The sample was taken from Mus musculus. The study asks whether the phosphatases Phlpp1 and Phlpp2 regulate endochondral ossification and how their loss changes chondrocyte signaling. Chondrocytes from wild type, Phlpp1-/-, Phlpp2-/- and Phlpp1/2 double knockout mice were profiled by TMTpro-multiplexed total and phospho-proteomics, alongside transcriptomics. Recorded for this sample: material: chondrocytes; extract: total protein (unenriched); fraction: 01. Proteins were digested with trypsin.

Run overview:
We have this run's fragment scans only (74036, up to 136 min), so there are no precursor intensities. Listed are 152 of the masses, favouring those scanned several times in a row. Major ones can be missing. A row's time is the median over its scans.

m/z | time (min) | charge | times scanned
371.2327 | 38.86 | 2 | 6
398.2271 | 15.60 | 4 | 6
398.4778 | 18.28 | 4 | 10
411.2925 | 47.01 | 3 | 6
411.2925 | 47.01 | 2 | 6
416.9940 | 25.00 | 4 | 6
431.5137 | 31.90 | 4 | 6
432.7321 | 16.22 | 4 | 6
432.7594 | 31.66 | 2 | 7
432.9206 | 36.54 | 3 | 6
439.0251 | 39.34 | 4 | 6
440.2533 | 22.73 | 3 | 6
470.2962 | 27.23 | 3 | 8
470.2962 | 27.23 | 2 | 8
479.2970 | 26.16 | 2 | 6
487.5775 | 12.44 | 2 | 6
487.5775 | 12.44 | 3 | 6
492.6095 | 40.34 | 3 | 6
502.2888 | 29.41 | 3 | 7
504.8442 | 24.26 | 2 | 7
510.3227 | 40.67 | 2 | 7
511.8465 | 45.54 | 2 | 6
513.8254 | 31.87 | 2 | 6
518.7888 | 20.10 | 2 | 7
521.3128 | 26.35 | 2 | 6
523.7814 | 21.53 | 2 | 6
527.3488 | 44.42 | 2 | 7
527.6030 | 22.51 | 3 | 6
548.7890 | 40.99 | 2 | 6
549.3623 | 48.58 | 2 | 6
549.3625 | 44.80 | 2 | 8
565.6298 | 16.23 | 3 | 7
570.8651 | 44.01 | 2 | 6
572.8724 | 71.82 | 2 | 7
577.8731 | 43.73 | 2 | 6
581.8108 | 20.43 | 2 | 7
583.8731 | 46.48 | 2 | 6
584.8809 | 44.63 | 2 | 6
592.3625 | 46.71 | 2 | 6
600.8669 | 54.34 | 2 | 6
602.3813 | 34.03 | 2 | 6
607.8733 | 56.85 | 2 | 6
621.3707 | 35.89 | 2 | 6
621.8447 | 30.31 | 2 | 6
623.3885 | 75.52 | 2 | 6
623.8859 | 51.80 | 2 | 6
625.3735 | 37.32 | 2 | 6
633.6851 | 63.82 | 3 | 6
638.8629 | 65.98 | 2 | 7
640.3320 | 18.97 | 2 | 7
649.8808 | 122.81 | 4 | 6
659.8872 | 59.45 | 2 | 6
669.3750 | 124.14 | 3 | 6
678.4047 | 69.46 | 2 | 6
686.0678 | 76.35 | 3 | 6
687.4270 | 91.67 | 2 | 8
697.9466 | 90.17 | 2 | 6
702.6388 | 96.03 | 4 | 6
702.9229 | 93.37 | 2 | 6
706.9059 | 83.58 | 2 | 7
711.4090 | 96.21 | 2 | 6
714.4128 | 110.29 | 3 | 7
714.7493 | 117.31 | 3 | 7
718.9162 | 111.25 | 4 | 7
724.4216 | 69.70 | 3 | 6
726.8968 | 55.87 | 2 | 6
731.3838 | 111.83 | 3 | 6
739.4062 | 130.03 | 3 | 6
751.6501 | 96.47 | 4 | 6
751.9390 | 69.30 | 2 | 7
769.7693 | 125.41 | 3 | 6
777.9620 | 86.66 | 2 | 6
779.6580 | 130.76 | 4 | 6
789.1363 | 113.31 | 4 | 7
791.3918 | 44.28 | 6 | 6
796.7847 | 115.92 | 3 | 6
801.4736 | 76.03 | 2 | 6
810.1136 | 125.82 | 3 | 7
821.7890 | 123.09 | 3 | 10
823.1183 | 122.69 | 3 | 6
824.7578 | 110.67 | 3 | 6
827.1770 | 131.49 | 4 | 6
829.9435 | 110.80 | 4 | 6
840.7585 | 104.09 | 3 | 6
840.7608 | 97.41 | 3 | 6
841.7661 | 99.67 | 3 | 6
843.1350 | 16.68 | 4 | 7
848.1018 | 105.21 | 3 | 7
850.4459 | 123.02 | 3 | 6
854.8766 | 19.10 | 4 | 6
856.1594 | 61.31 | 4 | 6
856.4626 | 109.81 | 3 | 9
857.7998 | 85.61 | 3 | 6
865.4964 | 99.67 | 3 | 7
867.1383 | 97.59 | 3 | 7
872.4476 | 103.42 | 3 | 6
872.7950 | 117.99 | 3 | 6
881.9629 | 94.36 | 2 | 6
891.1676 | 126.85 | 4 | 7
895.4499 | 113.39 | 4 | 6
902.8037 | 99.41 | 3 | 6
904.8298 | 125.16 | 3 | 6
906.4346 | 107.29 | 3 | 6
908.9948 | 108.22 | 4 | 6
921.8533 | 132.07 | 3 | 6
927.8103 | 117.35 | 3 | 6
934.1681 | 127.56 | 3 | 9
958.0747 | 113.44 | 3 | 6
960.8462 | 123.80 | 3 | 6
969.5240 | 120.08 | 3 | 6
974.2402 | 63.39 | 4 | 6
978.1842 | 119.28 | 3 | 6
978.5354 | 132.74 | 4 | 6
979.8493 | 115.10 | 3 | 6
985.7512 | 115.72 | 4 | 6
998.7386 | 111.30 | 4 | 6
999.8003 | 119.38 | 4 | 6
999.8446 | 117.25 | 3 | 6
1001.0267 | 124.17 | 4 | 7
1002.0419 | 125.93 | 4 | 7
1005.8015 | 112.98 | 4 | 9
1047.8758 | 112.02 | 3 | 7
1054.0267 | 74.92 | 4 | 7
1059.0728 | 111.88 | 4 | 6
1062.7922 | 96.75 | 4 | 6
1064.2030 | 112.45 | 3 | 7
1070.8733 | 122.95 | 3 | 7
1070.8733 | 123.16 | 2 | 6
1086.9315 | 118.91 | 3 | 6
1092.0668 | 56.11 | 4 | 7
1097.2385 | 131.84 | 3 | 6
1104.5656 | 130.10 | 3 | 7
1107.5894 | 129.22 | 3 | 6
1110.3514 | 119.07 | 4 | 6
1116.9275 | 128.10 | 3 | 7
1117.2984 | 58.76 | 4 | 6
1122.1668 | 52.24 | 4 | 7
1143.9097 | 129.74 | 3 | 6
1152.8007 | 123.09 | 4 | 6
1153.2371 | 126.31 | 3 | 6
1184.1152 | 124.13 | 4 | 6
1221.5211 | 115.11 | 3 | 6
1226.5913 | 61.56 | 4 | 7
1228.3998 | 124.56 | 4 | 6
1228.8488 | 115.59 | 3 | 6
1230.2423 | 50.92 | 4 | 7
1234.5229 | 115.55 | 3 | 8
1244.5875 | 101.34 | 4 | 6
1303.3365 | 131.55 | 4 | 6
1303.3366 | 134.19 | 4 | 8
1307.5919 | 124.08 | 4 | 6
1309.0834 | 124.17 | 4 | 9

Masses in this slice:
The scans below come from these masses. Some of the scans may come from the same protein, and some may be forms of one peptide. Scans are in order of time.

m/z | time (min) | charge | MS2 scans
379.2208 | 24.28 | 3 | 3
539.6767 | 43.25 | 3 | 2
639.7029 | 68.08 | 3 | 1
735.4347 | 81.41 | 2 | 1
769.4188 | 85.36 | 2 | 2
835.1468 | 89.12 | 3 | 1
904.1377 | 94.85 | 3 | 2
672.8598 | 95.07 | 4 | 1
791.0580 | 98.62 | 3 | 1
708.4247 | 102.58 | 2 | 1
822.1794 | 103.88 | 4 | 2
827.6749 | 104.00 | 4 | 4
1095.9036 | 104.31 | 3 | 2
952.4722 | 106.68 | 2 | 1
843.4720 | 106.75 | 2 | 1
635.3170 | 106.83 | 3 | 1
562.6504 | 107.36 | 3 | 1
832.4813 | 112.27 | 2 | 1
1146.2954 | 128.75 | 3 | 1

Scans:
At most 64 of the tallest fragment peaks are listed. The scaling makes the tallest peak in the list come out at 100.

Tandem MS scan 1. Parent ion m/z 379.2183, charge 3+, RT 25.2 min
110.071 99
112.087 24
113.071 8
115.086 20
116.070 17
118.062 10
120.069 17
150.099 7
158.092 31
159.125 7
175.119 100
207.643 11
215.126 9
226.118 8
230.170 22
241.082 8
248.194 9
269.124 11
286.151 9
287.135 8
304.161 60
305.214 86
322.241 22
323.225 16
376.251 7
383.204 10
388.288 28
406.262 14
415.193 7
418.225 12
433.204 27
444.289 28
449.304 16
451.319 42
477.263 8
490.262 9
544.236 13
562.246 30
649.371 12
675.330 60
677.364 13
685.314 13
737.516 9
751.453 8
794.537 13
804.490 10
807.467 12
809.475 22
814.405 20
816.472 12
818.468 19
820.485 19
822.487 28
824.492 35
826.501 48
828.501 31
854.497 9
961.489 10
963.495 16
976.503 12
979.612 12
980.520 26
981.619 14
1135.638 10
Annotation: nothing assigned
Best match: unknown

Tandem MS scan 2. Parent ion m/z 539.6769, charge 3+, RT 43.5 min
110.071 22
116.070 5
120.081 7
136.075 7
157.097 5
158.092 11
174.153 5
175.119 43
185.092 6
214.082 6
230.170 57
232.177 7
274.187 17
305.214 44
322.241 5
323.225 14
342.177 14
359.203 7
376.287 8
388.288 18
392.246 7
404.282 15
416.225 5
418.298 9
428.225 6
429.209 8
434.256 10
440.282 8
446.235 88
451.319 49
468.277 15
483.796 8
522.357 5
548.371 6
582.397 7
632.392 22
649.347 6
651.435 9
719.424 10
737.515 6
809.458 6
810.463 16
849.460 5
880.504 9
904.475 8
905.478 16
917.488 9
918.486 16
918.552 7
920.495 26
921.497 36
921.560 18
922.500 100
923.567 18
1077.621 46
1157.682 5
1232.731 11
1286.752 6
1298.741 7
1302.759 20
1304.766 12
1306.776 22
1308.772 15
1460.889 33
Annotation: nothing assigned
Best match: no reliable match

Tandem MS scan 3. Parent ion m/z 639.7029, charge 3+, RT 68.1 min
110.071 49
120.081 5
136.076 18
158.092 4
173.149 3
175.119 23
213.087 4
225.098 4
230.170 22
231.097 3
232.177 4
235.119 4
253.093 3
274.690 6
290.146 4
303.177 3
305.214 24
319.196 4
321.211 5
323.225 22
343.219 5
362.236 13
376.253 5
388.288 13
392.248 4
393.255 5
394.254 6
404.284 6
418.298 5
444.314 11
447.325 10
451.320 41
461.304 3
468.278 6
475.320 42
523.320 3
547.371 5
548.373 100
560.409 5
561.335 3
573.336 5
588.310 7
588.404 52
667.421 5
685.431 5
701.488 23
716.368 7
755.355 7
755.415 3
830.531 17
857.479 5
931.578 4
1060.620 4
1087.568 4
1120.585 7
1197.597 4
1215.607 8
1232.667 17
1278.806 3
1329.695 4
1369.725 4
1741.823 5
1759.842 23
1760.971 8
Annotation:
y1 +K[+304.2071] 451.32
y2 +P 548.37
y2^2 274.69
y3 +H 685.43
y3^2 343.22
y5 +GD 857.48
y7 +TE 1087.57
y9 +IE 1329.70
b1 +[+304.2071]-G 362.24
b2 +I 475.32
b3 +I 588.40
b4 +I 701.49
b5 +E 830.53
b6 +T 931.58
b7 +E 1060.62
b9 +GD 1232.67
b10 +H 1369.73
y3-H2O 667.42
a2 447.33
a3 560.41
internal-ET-H2O 213.09
internal-DH-CO 225.10
internal-ET 231.10
internal-HP 235.12
internal-DH 253.09
immonium H 110.07
whole tag 305.21
Best match: [+304.2071]-GIIIETEGDHPK[+304.2071]
Confidence: confident
Lower-ranked matches: nothing close
Protein: Sodium/calcium exchanger 3 (Slc8a3, S4R2P9)

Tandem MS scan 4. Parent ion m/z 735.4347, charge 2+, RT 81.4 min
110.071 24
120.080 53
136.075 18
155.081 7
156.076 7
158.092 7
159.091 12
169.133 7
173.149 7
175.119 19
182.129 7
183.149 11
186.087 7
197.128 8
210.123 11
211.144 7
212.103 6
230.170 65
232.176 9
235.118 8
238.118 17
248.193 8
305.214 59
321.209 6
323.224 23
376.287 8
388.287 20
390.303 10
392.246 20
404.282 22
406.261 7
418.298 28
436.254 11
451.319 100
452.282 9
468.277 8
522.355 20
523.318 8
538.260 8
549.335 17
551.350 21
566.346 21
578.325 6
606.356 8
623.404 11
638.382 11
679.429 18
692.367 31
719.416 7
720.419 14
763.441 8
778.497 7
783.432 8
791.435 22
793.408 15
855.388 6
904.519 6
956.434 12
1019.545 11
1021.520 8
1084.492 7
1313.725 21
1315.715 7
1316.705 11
Annotation:
y1 +K[+304.2071] 451.32
y2 +D 566.35
y3 +I 679.43
y4 +V 778.50
b1 +[+304.2071]-S 392.25
b2 +W 578.33
b3 +N 692.37
b4 +V 791.44
b5 +I 904.52
b6 +D 1019.55
a4 763.44
immonium W 159.09
whole tag 305.21
Best match: [+304.2071]-SWNVIDK[+304.2071]
Confidence: confident
Lower-ranked matches: nothing close
Protein: Lysosomal Pro-X carboxypeptidase (Prcp, Q7TMR0)

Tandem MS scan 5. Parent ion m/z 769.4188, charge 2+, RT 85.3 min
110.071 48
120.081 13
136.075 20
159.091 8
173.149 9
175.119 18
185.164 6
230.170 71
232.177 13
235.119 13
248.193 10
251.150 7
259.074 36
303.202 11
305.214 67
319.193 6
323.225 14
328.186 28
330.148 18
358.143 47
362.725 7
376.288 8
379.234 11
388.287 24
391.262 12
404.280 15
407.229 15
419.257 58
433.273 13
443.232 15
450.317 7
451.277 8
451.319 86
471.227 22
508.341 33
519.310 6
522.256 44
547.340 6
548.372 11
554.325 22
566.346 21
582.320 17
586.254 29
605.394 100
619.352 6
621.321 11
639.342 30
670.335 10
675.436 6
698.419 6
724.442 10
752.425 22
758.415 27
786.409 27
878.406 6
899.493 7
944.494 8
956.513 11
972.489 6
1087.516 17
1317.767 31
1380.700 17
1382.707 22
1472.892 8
Annotation:
y1 +K[+304.2071] 451.32
y2 +D 566.35
y3 +W 752.43
y4 +F 899.49
y5 +G 956.51
b1 +[+304.2071]-N 419.26
b2 +Y 582.32
b3 +G 639.34
b4 +F 786.41
b5 +W 972.49
b6 +D 1087.52
a1 391.26
a2 554.33
a4 758.42
a5 944.49
immonium F 120.08
immonium Y 136.08
immonium W 159.09
whole tag 305.21
Best match: [+304.2071]-NYGFWDK[+304.2071]
Confidence: confident
Lower-ranked matches: nothing close
Protein: Hyaluronan and proteoglycan link protein 1 (Hapln1, Q9QUP5)

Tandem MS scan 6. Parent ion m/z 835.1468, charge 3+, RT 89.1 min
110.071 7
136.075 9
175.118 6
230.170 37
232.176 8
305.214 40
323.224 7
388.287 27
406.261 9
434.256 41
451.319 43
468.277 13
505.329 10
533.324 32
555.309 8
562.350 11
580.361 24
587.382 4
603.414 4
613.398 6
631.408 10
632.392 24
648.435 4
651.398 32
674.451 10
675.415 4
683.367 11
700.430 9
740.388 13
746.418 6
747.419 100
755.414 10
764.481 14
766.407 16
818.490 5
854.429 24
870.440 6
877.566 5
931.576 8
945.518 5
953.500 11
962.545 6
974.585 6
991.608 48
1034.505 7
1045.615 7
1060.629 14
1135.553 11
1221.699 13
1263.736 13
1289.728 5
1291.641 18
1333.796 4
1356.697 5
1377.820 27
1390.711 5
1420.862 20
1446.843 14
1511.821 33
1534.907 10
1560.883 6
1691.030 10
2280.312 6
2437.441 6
Annotation: nothing assigned
Best match: no reliable match

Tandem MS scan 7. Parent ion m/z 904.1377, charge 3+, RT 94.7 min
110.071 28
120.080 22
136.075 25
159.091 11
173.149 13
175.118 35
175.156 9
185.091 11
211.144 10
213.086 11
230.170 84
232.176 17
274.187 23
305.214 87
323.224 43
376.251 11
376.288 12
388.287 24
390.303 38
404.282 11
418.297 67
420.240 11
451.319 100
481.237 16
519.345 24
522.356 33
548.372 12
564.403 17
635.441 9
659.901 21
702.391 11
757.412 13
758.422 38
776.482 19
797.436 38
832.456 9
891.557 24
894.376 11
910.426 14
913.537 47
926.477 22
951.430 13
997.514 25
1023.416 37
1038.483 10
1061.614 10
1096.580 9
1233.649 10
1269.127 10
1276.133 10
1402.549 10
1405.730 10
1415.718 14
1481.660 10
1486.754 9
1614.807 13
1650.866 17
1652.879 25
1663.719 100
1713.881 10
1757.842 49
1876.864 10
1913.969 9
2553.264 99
Annotation:
y1 +K[+304.2071] 451.32
y2 +A 522.36
y3 +I 635.44
y6 +GAQ 891.56
y10 1415.72
y11 +A 1486.75
y12 +Q 1614.81
y13 +V 1713.88
y15 +EA 1913.97
b1 +[+304.2071]-L 418.30
b2 +T 519.35
b4 +YD 797.44
b5 +E 926.48
b6 +A 997.51
b7 +V 1096.58
b14 1876.86
a1 390.30
immonium Y 136.08
whole tag 305.21
Best match: [+304.2071]-LTYDEAVQAC[+57.0215]LNDGAQIAK[+304.2071], carrying a sodium ion in place of a proton (+21.982 Da) at an undetermined site
Confidence: probable
Lower-ranked matches: nothing close
Protein: Hyaluronan and proteoglycan link protein 1 (Hapln1, Q9QUP5)

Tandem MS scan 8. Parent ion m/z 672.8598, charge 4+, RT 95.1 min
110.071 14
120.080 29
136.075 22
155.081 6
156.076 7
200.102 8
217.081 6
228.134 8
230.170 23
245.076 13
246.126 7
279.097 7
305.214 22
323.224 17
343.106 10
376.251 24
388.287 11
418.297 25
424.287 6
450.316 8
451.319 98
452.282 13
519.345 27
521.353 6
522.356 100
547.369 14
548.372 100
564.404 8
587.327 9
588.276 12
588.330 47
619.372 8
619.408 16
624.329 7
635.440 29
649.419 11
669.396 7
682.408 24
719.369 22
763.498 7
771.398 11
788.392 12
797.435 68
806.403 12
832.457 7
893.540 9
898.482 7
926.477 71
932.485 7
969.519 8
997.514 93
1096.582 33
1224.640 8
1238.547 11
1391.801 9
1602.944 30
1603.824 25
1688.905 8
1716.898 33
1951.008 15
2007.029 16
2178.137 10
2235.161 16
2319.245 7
Compared with scan 7, this peptide measures about 21.98 Da lighter. Shared peaks include scan 7's b2, b4, b5, b6, b7, y1, y2 and y3.
Annotation:
y1 +K[+304.2071] 451.32
y2 +A 522.36
y3 +I 635.44
y4 +Q 763.50
b1 +[+304.2071]-L 418.30
b2 +T 519.35
b3 +Y 682.41
b4 +D 797.44
b5 +E 926.48
b6 +A 997.51
b7 +V 1096.58
b8 +Q 1224.64
a5 898.48
a6 969.52
internal-QA 200.10
internal-DE-CO 217.08
internal-VQ 228.13
internal-DE 245.08
internal-YD 279.10
immonium Y 136.08
whole tag 305.21
Best match: [+304.2071]-LTYDEAVQAC[+57.0215]LNDGAQIAK[+304.2071]
Confidence: confident
Lower-ranked matches: nothing close
Protein: Hyaluronan and proteoglycan link protein 1 (Hapln1, Q9QUP5)

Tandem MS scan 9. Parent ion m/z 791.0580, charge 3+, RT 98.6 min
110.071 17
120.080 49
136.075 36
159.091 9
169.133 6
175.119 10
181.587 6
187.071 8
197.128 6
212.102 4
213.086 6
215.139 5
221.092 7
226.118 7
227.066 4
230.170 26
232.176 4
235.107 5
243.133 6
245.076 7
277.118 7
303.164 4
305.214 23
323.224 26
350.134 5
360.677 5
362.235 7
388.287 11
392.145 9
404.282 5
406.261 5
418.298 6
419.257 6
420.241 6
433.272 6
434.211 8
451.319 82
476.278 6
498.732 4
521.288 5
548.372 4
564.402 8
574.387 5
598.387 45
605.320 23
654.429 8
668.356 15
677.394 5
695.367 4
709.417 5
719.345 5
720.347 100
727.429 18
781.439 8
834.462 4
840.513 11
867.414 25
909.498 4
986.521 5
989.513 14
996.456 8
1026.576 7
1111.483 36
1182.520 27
Annotation:
y1 +K[+304.2071] 451.32
y2 +F 598.39
y3 +E 727.43
y4 +L 840.51
y6 +GE 1026.58
b1 +[+304.2071]-G 362.24
b2 +G 419.26
b3 +G 476.28
b4 +E 605.32
b5 +D 720.35
b6 +F 867.41
b7 +E 996.46
b8 +D 1111.48
b9 +A 1182.52
y3-H2O 709.42
internal-GE 187.07
internal-EL-CO 215.14
internal-YG 221.09
internal-ED-H2O 227.07
internal-AY 235.11
internal-EL 243.13
internal-ED 245.08
internal-FE 277.12
internal-DAY 350.13
internal-EDF 392.15
immonium F 120.08
immonium Y 136.08
whole tag 305.21
Best match: [+304.2071]-GGGEDFEDAYGELEFK[+304.2071]
Confidence: confident
Lower-ranked matches: nothing close
Protein: Sodium/calcium exchanger 3 (Slc8a3, S4R2P9)

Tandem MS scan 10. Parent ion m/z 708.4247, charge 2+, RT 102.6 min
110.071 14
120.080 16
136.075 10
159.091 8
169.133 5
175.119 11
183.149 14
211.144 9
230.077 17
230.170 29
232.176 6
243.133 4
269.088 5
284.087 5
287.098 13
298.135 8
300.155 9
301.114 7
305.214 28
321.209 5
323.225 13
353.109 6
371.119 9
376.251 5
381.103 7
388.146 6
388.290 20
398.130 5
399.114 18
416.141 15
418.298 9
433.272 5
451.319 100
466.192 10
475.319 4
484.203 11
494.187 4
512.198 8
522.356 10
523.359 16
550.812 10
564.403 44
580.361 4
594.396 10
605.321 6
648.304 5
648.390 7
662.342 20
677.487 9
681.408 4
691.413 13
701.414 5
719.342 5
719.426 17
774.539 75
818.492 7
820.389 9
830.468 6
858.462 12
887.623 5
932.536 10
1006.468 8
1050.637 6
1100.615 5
Annotation:
y1 +K[+304.2071] 451.32
y2 +L 564.40
y3 +I 677.49
y4 +P 774.54
y5 +L 887.62
b2 +DN 230.08
b3 +G 287.10
b4 +E 416.14
b3-H2O 269.09
b4-H2O 398.13
b4-NH3 399.11
b5-NH3 512.20
a4 388.15
internal-GEL 300.16
internal-NGE 301.11
whole tag 305.21
Best match: DNGELLPILK[+304.2071]
Confidence: confident
Lower-ranked matches: nothing close
Protein: Glutaredoxin-3 (Glrx3, Q9CQM9)

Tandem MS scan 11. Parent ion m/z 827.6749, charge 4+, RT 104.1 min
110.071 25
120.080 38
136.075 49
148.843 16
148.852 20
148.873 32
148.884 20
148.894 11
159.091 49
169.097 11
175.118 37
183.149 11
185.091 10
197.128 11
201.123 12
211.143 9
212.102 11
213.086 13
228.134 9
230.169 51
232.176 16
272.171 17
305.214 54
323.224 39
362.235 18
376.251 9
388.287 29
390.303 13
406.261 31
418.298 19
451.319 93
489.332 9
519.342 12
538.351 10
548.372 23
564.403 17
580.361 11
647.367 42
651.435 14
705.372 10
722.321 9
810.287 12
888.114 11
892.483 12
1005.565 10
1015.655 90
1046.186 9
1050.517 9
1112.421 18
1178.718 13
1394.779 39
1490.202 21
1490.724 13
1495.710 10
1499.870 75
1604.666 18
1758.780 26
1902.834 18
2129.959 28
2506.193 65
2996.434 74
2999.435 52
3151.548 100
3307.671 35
Annotation:
y1 +R 175.12
y2 +P 272.17
y6 1015.66
y7 +Y 1178.72
b1 +[+304.2071]-G 362.24
b4 +GLD 647.37
b13 1758.78
b15 +GS 1902.83
b17 +VQ 2129.96
precursor 3307.67
immonium Y 136.08
immonium W 159.09
whole tag 305.21
Best match: [+304.2071]-GGLDWC[+57.0215]NAGWLSDGSVQYPITK[+304.2071]PR with a sodium ion in place of a proton (+21.982 Da) (unlocalised)
Confidence: possible
Lower-ranked matches: nothing close
Protein: Hyaluronan and proteoglycan link protein 1 (Hapln1, Q9QUP5), if the peptide is right

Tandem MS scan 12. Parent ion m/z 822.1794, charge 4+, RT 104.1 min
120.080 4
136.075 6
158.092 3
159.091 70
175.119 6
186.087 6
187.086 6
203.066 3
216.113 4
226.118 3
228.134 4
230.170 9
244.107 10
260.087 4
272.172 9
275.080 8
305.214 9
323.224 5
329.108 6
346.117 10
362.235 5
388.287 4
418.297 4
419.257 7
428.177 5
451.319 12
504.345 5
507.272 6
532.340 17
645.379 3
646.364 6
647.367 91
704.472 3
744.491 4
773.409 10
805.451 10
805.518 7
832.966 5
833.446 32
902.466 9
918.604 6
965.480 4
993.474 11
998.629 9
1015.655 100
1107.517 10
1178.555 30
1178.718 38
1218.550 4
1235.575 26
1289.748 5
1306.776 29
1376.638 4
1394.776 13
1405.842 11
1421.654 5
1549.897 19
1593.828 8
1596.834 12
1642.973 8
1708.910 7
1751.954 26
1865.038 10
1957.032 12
Annotation:
y1 +R 175.12
y2 +P 272.17
y3 +K[+304.2071] 704.47
y4 +T 805.52
y5 +I 918.60
y6 +P 1015.66
y7 +Y 1178.72
y8 +Q 1306.78
y9 +V 1405.84
y11 +GS 1549.90
y12^2 +D 832.97
y13 +S 1751.95
y14 +L 1865.04
b1 +[+304.2071]-G 362.24
b2 +G 419.26
b3 +L 532.34
b4 +D 647.37
b5 +W 833.45
b6 +C[+57.0215] 993.47
b7 +N 1107.52
b8 +A 1178.56
b9 +G 1235.58
b10 +W 1421.65
y1-NH3 158.09
y6-NH3 998.63
y8-NH3 1289.75
y8-NH3^2 645.38
b9-NH3 1218.55
a3 504.35
a5 805.45
a6 965.48
internal-NA 186.09
internal-SD 203.07
internal-GW-CO 216.11
internal-VQ 228.13
internal-GW 244.11
internal-SDG 260.09
internal-C[+57.0215]N 275.08
internal-C[+57.0215]NA 346.12
internal-PITK[+304.2071] 744.49
immonium Y 136.08
immonium W 159.09
whole tag 305.21
Best match: [+304.2071]-GGLDWC[+57.0215]NAGWLSDGSVQYPITK[+304.2071]PR
Confidence: confident
Lower-ranked matches: nothing close
Protein: Hyaluronan and proteoglycan link protein 1 (Hapln1, Q9QUP5)

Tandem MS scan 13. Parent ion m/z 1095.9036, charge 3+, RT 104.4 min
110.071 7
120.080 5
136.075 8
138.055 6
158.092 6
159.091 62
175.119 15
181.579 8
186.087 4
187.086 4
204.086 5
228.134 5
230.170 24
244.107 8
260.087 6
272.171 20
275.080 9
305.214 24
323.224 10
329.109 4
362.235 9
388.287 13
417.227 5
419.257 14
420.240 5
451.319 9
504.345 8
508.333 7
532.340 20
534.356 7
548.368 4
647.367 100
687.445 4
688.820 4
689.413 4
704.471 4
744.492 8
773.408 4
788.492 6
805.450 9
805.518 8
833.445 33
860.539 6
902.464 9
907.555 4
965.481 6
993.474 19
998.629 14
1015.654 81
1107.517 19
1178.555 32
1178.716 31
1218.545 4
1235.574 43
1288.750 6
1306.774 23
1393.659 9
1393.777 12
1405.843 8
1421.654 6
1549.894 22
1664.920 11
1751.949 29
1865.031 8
Same neutral mass as scan 12, at another charge and at about the same time. Recurring here: that scan's y4, y6, y7, y8, y9, y11, y13 and y14.
Annotation:
y1 +R 175.12
y2 +P 272.17
y3 +K[+304.2071] 704.47
y4 +T 805.52
y6 +PI 1015.65
y6^2 508.33
y7 +Y 1178.72
y8 +Q 1306.77
y9 +V 1405.84
y11 +GS 1549.89
y12 +D 1664.92
y13 +S 1751.95
y14 +L 1865.03
b1 +[+304.2071]-G 362.24
b2 +G 419.26
b3 +L 532.34
b4 +D 647.37
b5 +W 833.45
b6 +C[+57.0215] 993.47
b7 +N 1107.52
b8 +A 1178.56
b9 +G 1235.57
b10 +W 1421.65
y1-NH3 158.09
y3-NH3 687.45
y4-NH3 788.49
y6-NH3 998.63
b9-NH3 1218.55
a3 504.35
a5 805.45
a6 965.48
a10 1393.66
internal-NA 186.09
internal-VQ 228.13
internal-GW 244.11
internal-SDG 260.09
internal-C[+57.0215]N 275.08
internal-TK[+304.2071] 534.36
internal-PITK[+304.2071] 744.49
immonium Y 136.08
immonium W 159.09
whole tag 305.21
Best match: [+304.2071]-GGLDWC[+57.0215]NAGWLSDGSVQYPITK[+304.2071]PR
Confidence: confident
Lower-ranked matches: nothing close
Protein: Hyaluronan and proteoglycan link protein 1 (Hapln1, Q9QUP5)

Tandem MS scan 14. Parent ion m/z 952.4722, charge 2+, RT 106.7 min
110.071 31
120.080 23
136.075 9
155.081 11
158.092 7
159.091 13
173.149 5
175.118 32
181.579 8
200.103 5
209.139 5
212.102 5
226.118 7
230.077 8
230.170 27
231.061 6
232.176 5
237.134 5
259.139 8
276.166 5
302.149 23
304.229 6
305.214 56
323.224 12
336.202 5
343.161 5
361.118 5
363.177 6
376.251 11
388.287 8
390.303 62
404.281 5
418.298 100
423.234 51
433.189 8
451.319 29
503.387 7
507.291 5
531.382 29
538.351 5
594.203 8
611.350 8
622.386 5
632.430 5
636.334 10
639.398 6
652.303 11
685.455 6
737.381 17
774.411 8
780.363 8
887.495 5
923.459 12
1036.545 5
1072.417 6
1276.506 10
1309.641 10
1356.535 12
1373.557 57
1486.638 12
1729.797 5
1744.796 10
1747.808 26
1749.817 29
Annotation:
y1 +R 175.12
y2 +T 276.17
y3 +F 423.23
y6 +GGD 652.30
y9 +MC[+57.0215]Q[+0.9840] 1072.42
y11 +GF 1276.51
y12 +P 1373.56
y13 +I 1486.64
b1 +[+304.2071]-I 418.30
b2 +I 531.38
b4 +PG 685.46
y1-NH3 158.09
y2-NH3 259.14
y12-NH3 1356.54
a1 390.30
a2 503.39
internal-PG 155.08
internal-GGD 230.08
internal-PGF 302.15
internal-PGFM 433.19
immonium F 120.08
whole tag 305.21
Best match: [+304.2071]-IIPGFMC[+57.0215]Q[+0.9840]GGDFTR
Confidence: likely
Lower-ranked matches: nothing close
Protein: Peptidyl-prolyl cis-trans isomerase A (Ppia, P17742), if the peptide is right

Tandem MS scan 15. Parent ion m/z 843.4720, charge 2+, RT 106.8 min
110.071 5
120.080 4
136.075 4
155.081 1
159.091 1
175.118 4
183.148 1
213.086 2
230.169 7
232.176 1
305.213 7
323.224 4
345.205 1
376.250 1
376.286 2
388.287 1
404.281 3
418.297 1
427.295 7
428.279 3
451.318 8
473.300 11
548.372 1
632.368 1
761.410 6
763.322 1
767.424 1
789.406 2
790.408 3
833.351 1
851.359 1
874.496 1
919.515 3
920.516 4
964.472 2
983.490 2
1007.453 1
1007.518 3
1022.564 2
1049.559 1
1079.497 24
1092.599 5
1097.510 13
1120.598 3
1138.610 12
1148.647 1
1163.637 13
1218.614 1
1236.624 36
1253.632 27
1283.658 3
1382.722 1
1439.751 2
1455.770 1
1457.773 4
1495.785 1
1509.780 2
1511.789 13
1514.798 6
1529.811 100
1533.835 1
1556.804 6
Annotation:
y1 +K[+304.2071] 451.32
b1 +[+304.2071]-V 404.28
b4 +SFE[+21.9819] 789.41
b6 +LF 1049.56
b7 +A 1120.60
y4-NH3 767.42
b2-H2O 473.30
a1 376.29
a4 761.41
a7 1092.60
immonium F 120.08
whole tag 305.21
Best match: [+304.2071]-VSFELFADK[+304.2071] plus a sodium ion in place of a proton (+21.982 Da), site not determined
Confidence: possible
Lower-ranked matches: nothing close
Protein: Peptidyl-prolyl cis-trans isomerase A (Ppia, P17742), if the peptide is right

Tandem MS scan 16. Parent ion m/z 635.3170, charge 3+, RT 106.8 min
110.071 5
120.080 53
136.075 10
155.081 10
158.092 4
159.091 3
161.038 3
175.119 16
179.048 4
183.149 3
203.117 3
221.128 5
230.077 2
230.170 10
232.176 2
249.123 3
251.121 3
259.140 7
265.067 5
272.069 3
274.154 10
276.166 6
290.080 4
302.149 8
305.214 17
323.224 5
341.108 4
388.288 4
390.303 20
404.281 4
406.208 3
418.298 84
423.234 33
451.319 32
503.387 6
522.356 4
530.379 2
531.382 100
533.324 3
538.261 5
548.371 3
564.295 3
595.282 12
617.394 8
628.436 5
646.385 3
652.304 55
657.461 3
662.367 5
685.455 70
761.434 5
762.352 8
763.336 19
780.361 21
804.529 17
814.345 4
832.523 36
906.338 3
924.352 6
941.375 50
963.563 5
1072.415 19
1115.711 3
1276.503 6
Annotation:
y1 +R 175.12
y2 +T 276.17
y3 +F 423.23
y4 +D 538.26
y5 +G 595.28
y6 +G 652.30
y8 +C[+57.0215]Q[+0.9840] 941.38
y9 +M 1072.42
y11 +GF 1276.50
b1 +[+304.2071]-I 418.30
b2 +I 531.38
b3 +P 628.44
b4 +G 685.46
b5 +F 832.52
b6 +M 963.56
y1-NH3 158.09
y2-NH3 259.14
y3-NH3 406.21
y3-H2O^2 203.12
y7-H2O 763.34
y8-NH3 924.35
a1 390.30
a2 503.39
a4 657.46
a5 804.53
internal-PG 155.08
internal-FT-CO 221.13
internal-GGD 230.08
internal-FT 249.12
internal-C[+57.0215]Q[+0.9840] 290.08
internal-PGF 302.15
immonium F 120.08
whole tag 305.21
Best match: [+304.2071]-IIPGFMC[+57.0215]Q[+0.9840]GGDFTR
Confidence: confident
Lower-ranked matches: nothing close
Protein: Peptidyl-prolyl cis-trans isomerase A (Ppia, P17742)

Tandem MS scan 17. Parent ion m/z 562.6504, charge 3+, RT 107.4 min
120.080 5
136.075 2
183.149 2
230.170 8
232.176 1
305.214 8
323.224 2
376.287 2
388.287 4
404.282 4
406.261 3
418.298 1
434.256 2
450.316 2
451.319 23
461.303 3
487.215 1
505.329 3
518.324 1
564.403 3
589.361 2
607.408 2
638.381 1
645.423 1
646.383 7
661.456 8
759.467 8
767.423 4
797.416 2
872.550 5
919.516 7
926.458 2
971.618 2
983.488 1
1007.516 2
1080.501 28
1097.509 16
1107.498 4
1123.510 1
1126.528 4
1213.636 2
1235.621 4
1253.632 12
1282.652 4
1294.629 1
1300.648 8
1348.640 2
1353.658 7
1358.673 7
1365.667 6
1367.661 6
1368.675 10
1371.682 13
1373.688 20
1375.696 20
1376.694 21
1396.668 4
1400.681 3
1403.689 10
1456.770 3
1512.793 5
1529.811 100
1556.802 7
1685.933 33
Annotation:
y1 +K[+304.2071] 451.32
y5 919.52
y8 +SFE 1282.65
b1 +[+304.2071]-V 404.28
b3 +SF 638.38
b4 +E 767.42
b8 1235.62
a1 376.29
precursor 1685.93
immonium F 120.08
whole tag 305.21
Best match: [+304.2071]-VSFELFADK[+304.2071] with a sodium ion in place of a proton (+21.982 Da) (unlocalised)
Confidence: unlikely
Lower-ranked matches: nothing close
Protein: Peptidyl-prolyl cis-trans isomerase A (Ppia, P17742), if the peptide is right

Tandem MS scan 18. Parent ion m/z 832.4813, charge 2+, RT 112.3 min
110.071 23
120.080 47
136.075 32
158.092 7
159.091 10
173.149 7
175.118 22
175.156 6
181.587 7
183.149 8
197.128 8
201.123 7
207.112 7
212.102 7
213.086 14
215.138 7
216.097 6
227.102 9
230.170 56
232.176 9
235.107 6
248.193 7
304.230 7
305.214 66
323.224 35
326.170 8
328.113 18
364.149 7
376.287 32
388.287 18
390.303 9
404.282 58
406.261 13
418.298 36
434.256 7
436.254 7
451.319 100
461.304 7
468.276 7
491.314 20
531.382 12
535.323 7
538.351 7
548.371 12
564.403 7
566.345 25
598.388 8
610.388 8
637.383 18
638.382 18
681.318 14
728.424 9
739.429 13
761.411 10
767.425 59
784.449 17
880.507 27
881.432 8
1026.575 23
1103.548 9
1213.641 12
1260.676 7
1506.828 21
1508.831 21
Annotation:
y1 +K[+304.2071] 451.32
y2 +D 566.35
y3 +A 637.38
y4 +F 784.45
y6 +EL 1026.58
y8 +SF 1260.68
b1 +[+304.2071]-V 404.28
b2 +S 491.31
b3 +F 638.38
b4 +E 767.43
b5 +L 880.51
b8 +FAD 1213.64
a1 376.29
a3 610.39
a4 739.43
internal-SF-CO 207.11
internal-SF 235.11
internal-SFE 364.15
immonium F 120.08
whole tag 305.21
Best match: [+304.2071]-VSFELFADK[+304.2071]
Confidence: confident
Lower-ranked matches: nothing close
Protein: Peptidyl-prolyl cis-trans isomerase A (Ppia, P17742)

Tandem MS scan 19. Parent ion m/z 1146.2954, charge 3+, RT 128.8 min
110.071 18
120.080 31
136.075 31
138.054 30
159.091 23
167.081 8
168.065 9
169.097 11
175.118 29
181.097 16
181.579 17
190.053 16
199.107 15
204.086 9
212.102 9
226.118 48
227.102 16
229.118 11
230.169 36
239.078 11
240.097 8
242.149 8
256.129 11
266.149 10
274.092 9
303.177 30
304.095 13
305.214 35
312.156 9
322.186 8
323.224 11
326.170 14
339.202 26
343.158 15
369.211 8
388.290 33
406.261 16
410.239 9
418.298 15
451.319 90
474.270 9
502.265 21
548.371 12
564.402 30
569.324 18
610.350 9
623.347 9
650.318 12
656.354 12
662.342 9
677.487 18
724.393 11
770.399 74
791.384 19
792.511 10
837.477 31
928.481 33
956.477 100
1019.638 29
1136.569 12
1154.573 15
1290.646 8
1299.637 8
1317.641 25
Annotation:
y1 +K[+304.2071] 451.32
y2 +I 564.40
y3 +I 677.49
y4 +D 792.51
y7 +GGL 1019.64
b1 +[+304.2071]-T 406.26
b2 +Y 569.32
b3 +S 656.35
b4 +N 770.40
b5 +W 956.48
b7 +PT 1154.57
b8 +Y 1317.64
b7-H2O 1136.57
b8-H2O 1299.64
a5 928.48
internal-PQL 339.20
internal-GGLD 343.16
internal-YPQL 502.27
immonium Y 136.08
immonium W 159.09
whole tag 305.21
Best match: [+304.2071]-TYSNWPTYPQLYVSGELIGGLDIIK[+304.2071] isolated at M+1
Confidence: confident
Lower-ranked matches: nothing close
Protein: Glutaredoxin-3 (Glrx3, Q9CQM9)

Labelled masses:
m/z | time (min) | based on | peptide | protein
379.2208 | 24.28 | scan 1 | unlabelled | -
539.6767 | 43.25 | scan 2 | unlabelled | -
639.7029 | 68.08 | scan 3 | [+304.2071]-GIIIETEGDHPK[+304.2071] | Slc8a3
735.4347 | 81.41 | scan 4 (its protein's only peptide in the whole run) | [+304.2071]-SWNVIDK[+304.2071] | Prcp (rests on one peptide)
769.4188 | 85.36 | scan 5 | [+304.2071]-NYGFWDK[+304.2071] | Hapln1
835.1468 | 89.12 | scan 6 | unlabelled | -
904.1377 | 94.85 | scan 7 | [+304.2071]-LTYDEAVQAC[+57.0215]LNDGAQIAK[+304.2071] with a sodium ion in place of a proton (+21.982 Da) (unlocalised) | Hapln1
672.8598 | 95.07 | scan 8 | [+304.2071]-LTYDEAVQAC[+57.0215]LNDGAQIAK[+304.2071] | Hapln1
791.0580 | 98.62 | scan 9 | [+304.2071]-GGGEDFEDAYGELEFK[+304.2071] | Slc8a3
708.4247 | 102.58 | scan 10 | DNGELLPILK[+304.2071] | Glrx3
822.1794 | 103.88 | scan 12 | [+304.2071]-GGLDWC[+57.0215]NAGWLSDGSVQYPITK[+304.2071]PR | Hapln1
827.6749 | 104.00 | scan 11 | [+304.2071]-GGLDWC[+57.0215]NAGWLSDGSVQYPITK[+304.2071]PR and a sodium ion in place of a proton (+21.982 Da), position not fixed by the fragments (only a guess) | Hapln1, if the peptide is right
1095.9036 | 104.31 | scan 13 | [+304.2071]-GGLDWC[+57.0215]NAGWLSDGSVQYPITK[+304.2071]PR | Hapln1
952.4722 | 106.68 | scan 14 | [+304.2071]-IIPGFMC[+57.0215]Q[+0.9840]GGDFTR (uncertain) | Ppia, if the peptide is right
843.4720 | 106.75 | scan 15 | [+304.2071]-VSFELFADK[+304.2071] plus a sodium ion in place of a proton (+21.982 Da), site not determined (only a guess) | Ppia, if the peptide is right
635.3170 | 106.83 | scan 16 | [+304.2071]-IIPGFMC[+57.0215]Q[+0.9840]GGDFTR | Ppia
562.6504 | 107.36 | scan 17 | [+304.2071]-VSFELFADK[+304.2071] and a sodium ion in place of a proton (+21.982 Da), position not fixed by the fragments (only a guess) | Ppia, if the peptide is right
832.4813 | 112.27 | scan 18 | [+304.2071]-VSFELFADK[+304.2071] | Ppia
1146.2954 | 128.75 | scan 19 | [+304.2071]-TYSNWPTYPQLYVSGELIGGLDIIK[+304.2071] isolated at M+1 | Glrx3

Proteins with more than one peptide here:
- Scans 3 and 9: 2 peptides of Sodium/calcium exchanger 3 (Slc8a3, S4R2P9). These scans cover residues 272-283 and 575-590 of its 928 residues.
- Scans 5, 7, 8, 12 and 13: 3 peptides of Hyaluronan and proteoglycan link protein 1 (Hapln1, Q9QUP5). These scans cover residues 202-225, 239-245 and 272-290 of its 356 residues. Scan 11 may belong here too.
- Scans 10 and 19: 2 peptides of Glutaredoxin-3 (Glrx3, Q9CQM9). These scans cover residues 195-219 and 325-334 of its 337 residues.
- Scans 16 and 18: 2 peptides of Peptidyl-prolyl cis-trans isomerase A (Ppia, P17742). These scans cover residues 20-28 and 56-69 of its 164 residues. Scans 14, 15 and 17 may belong here too.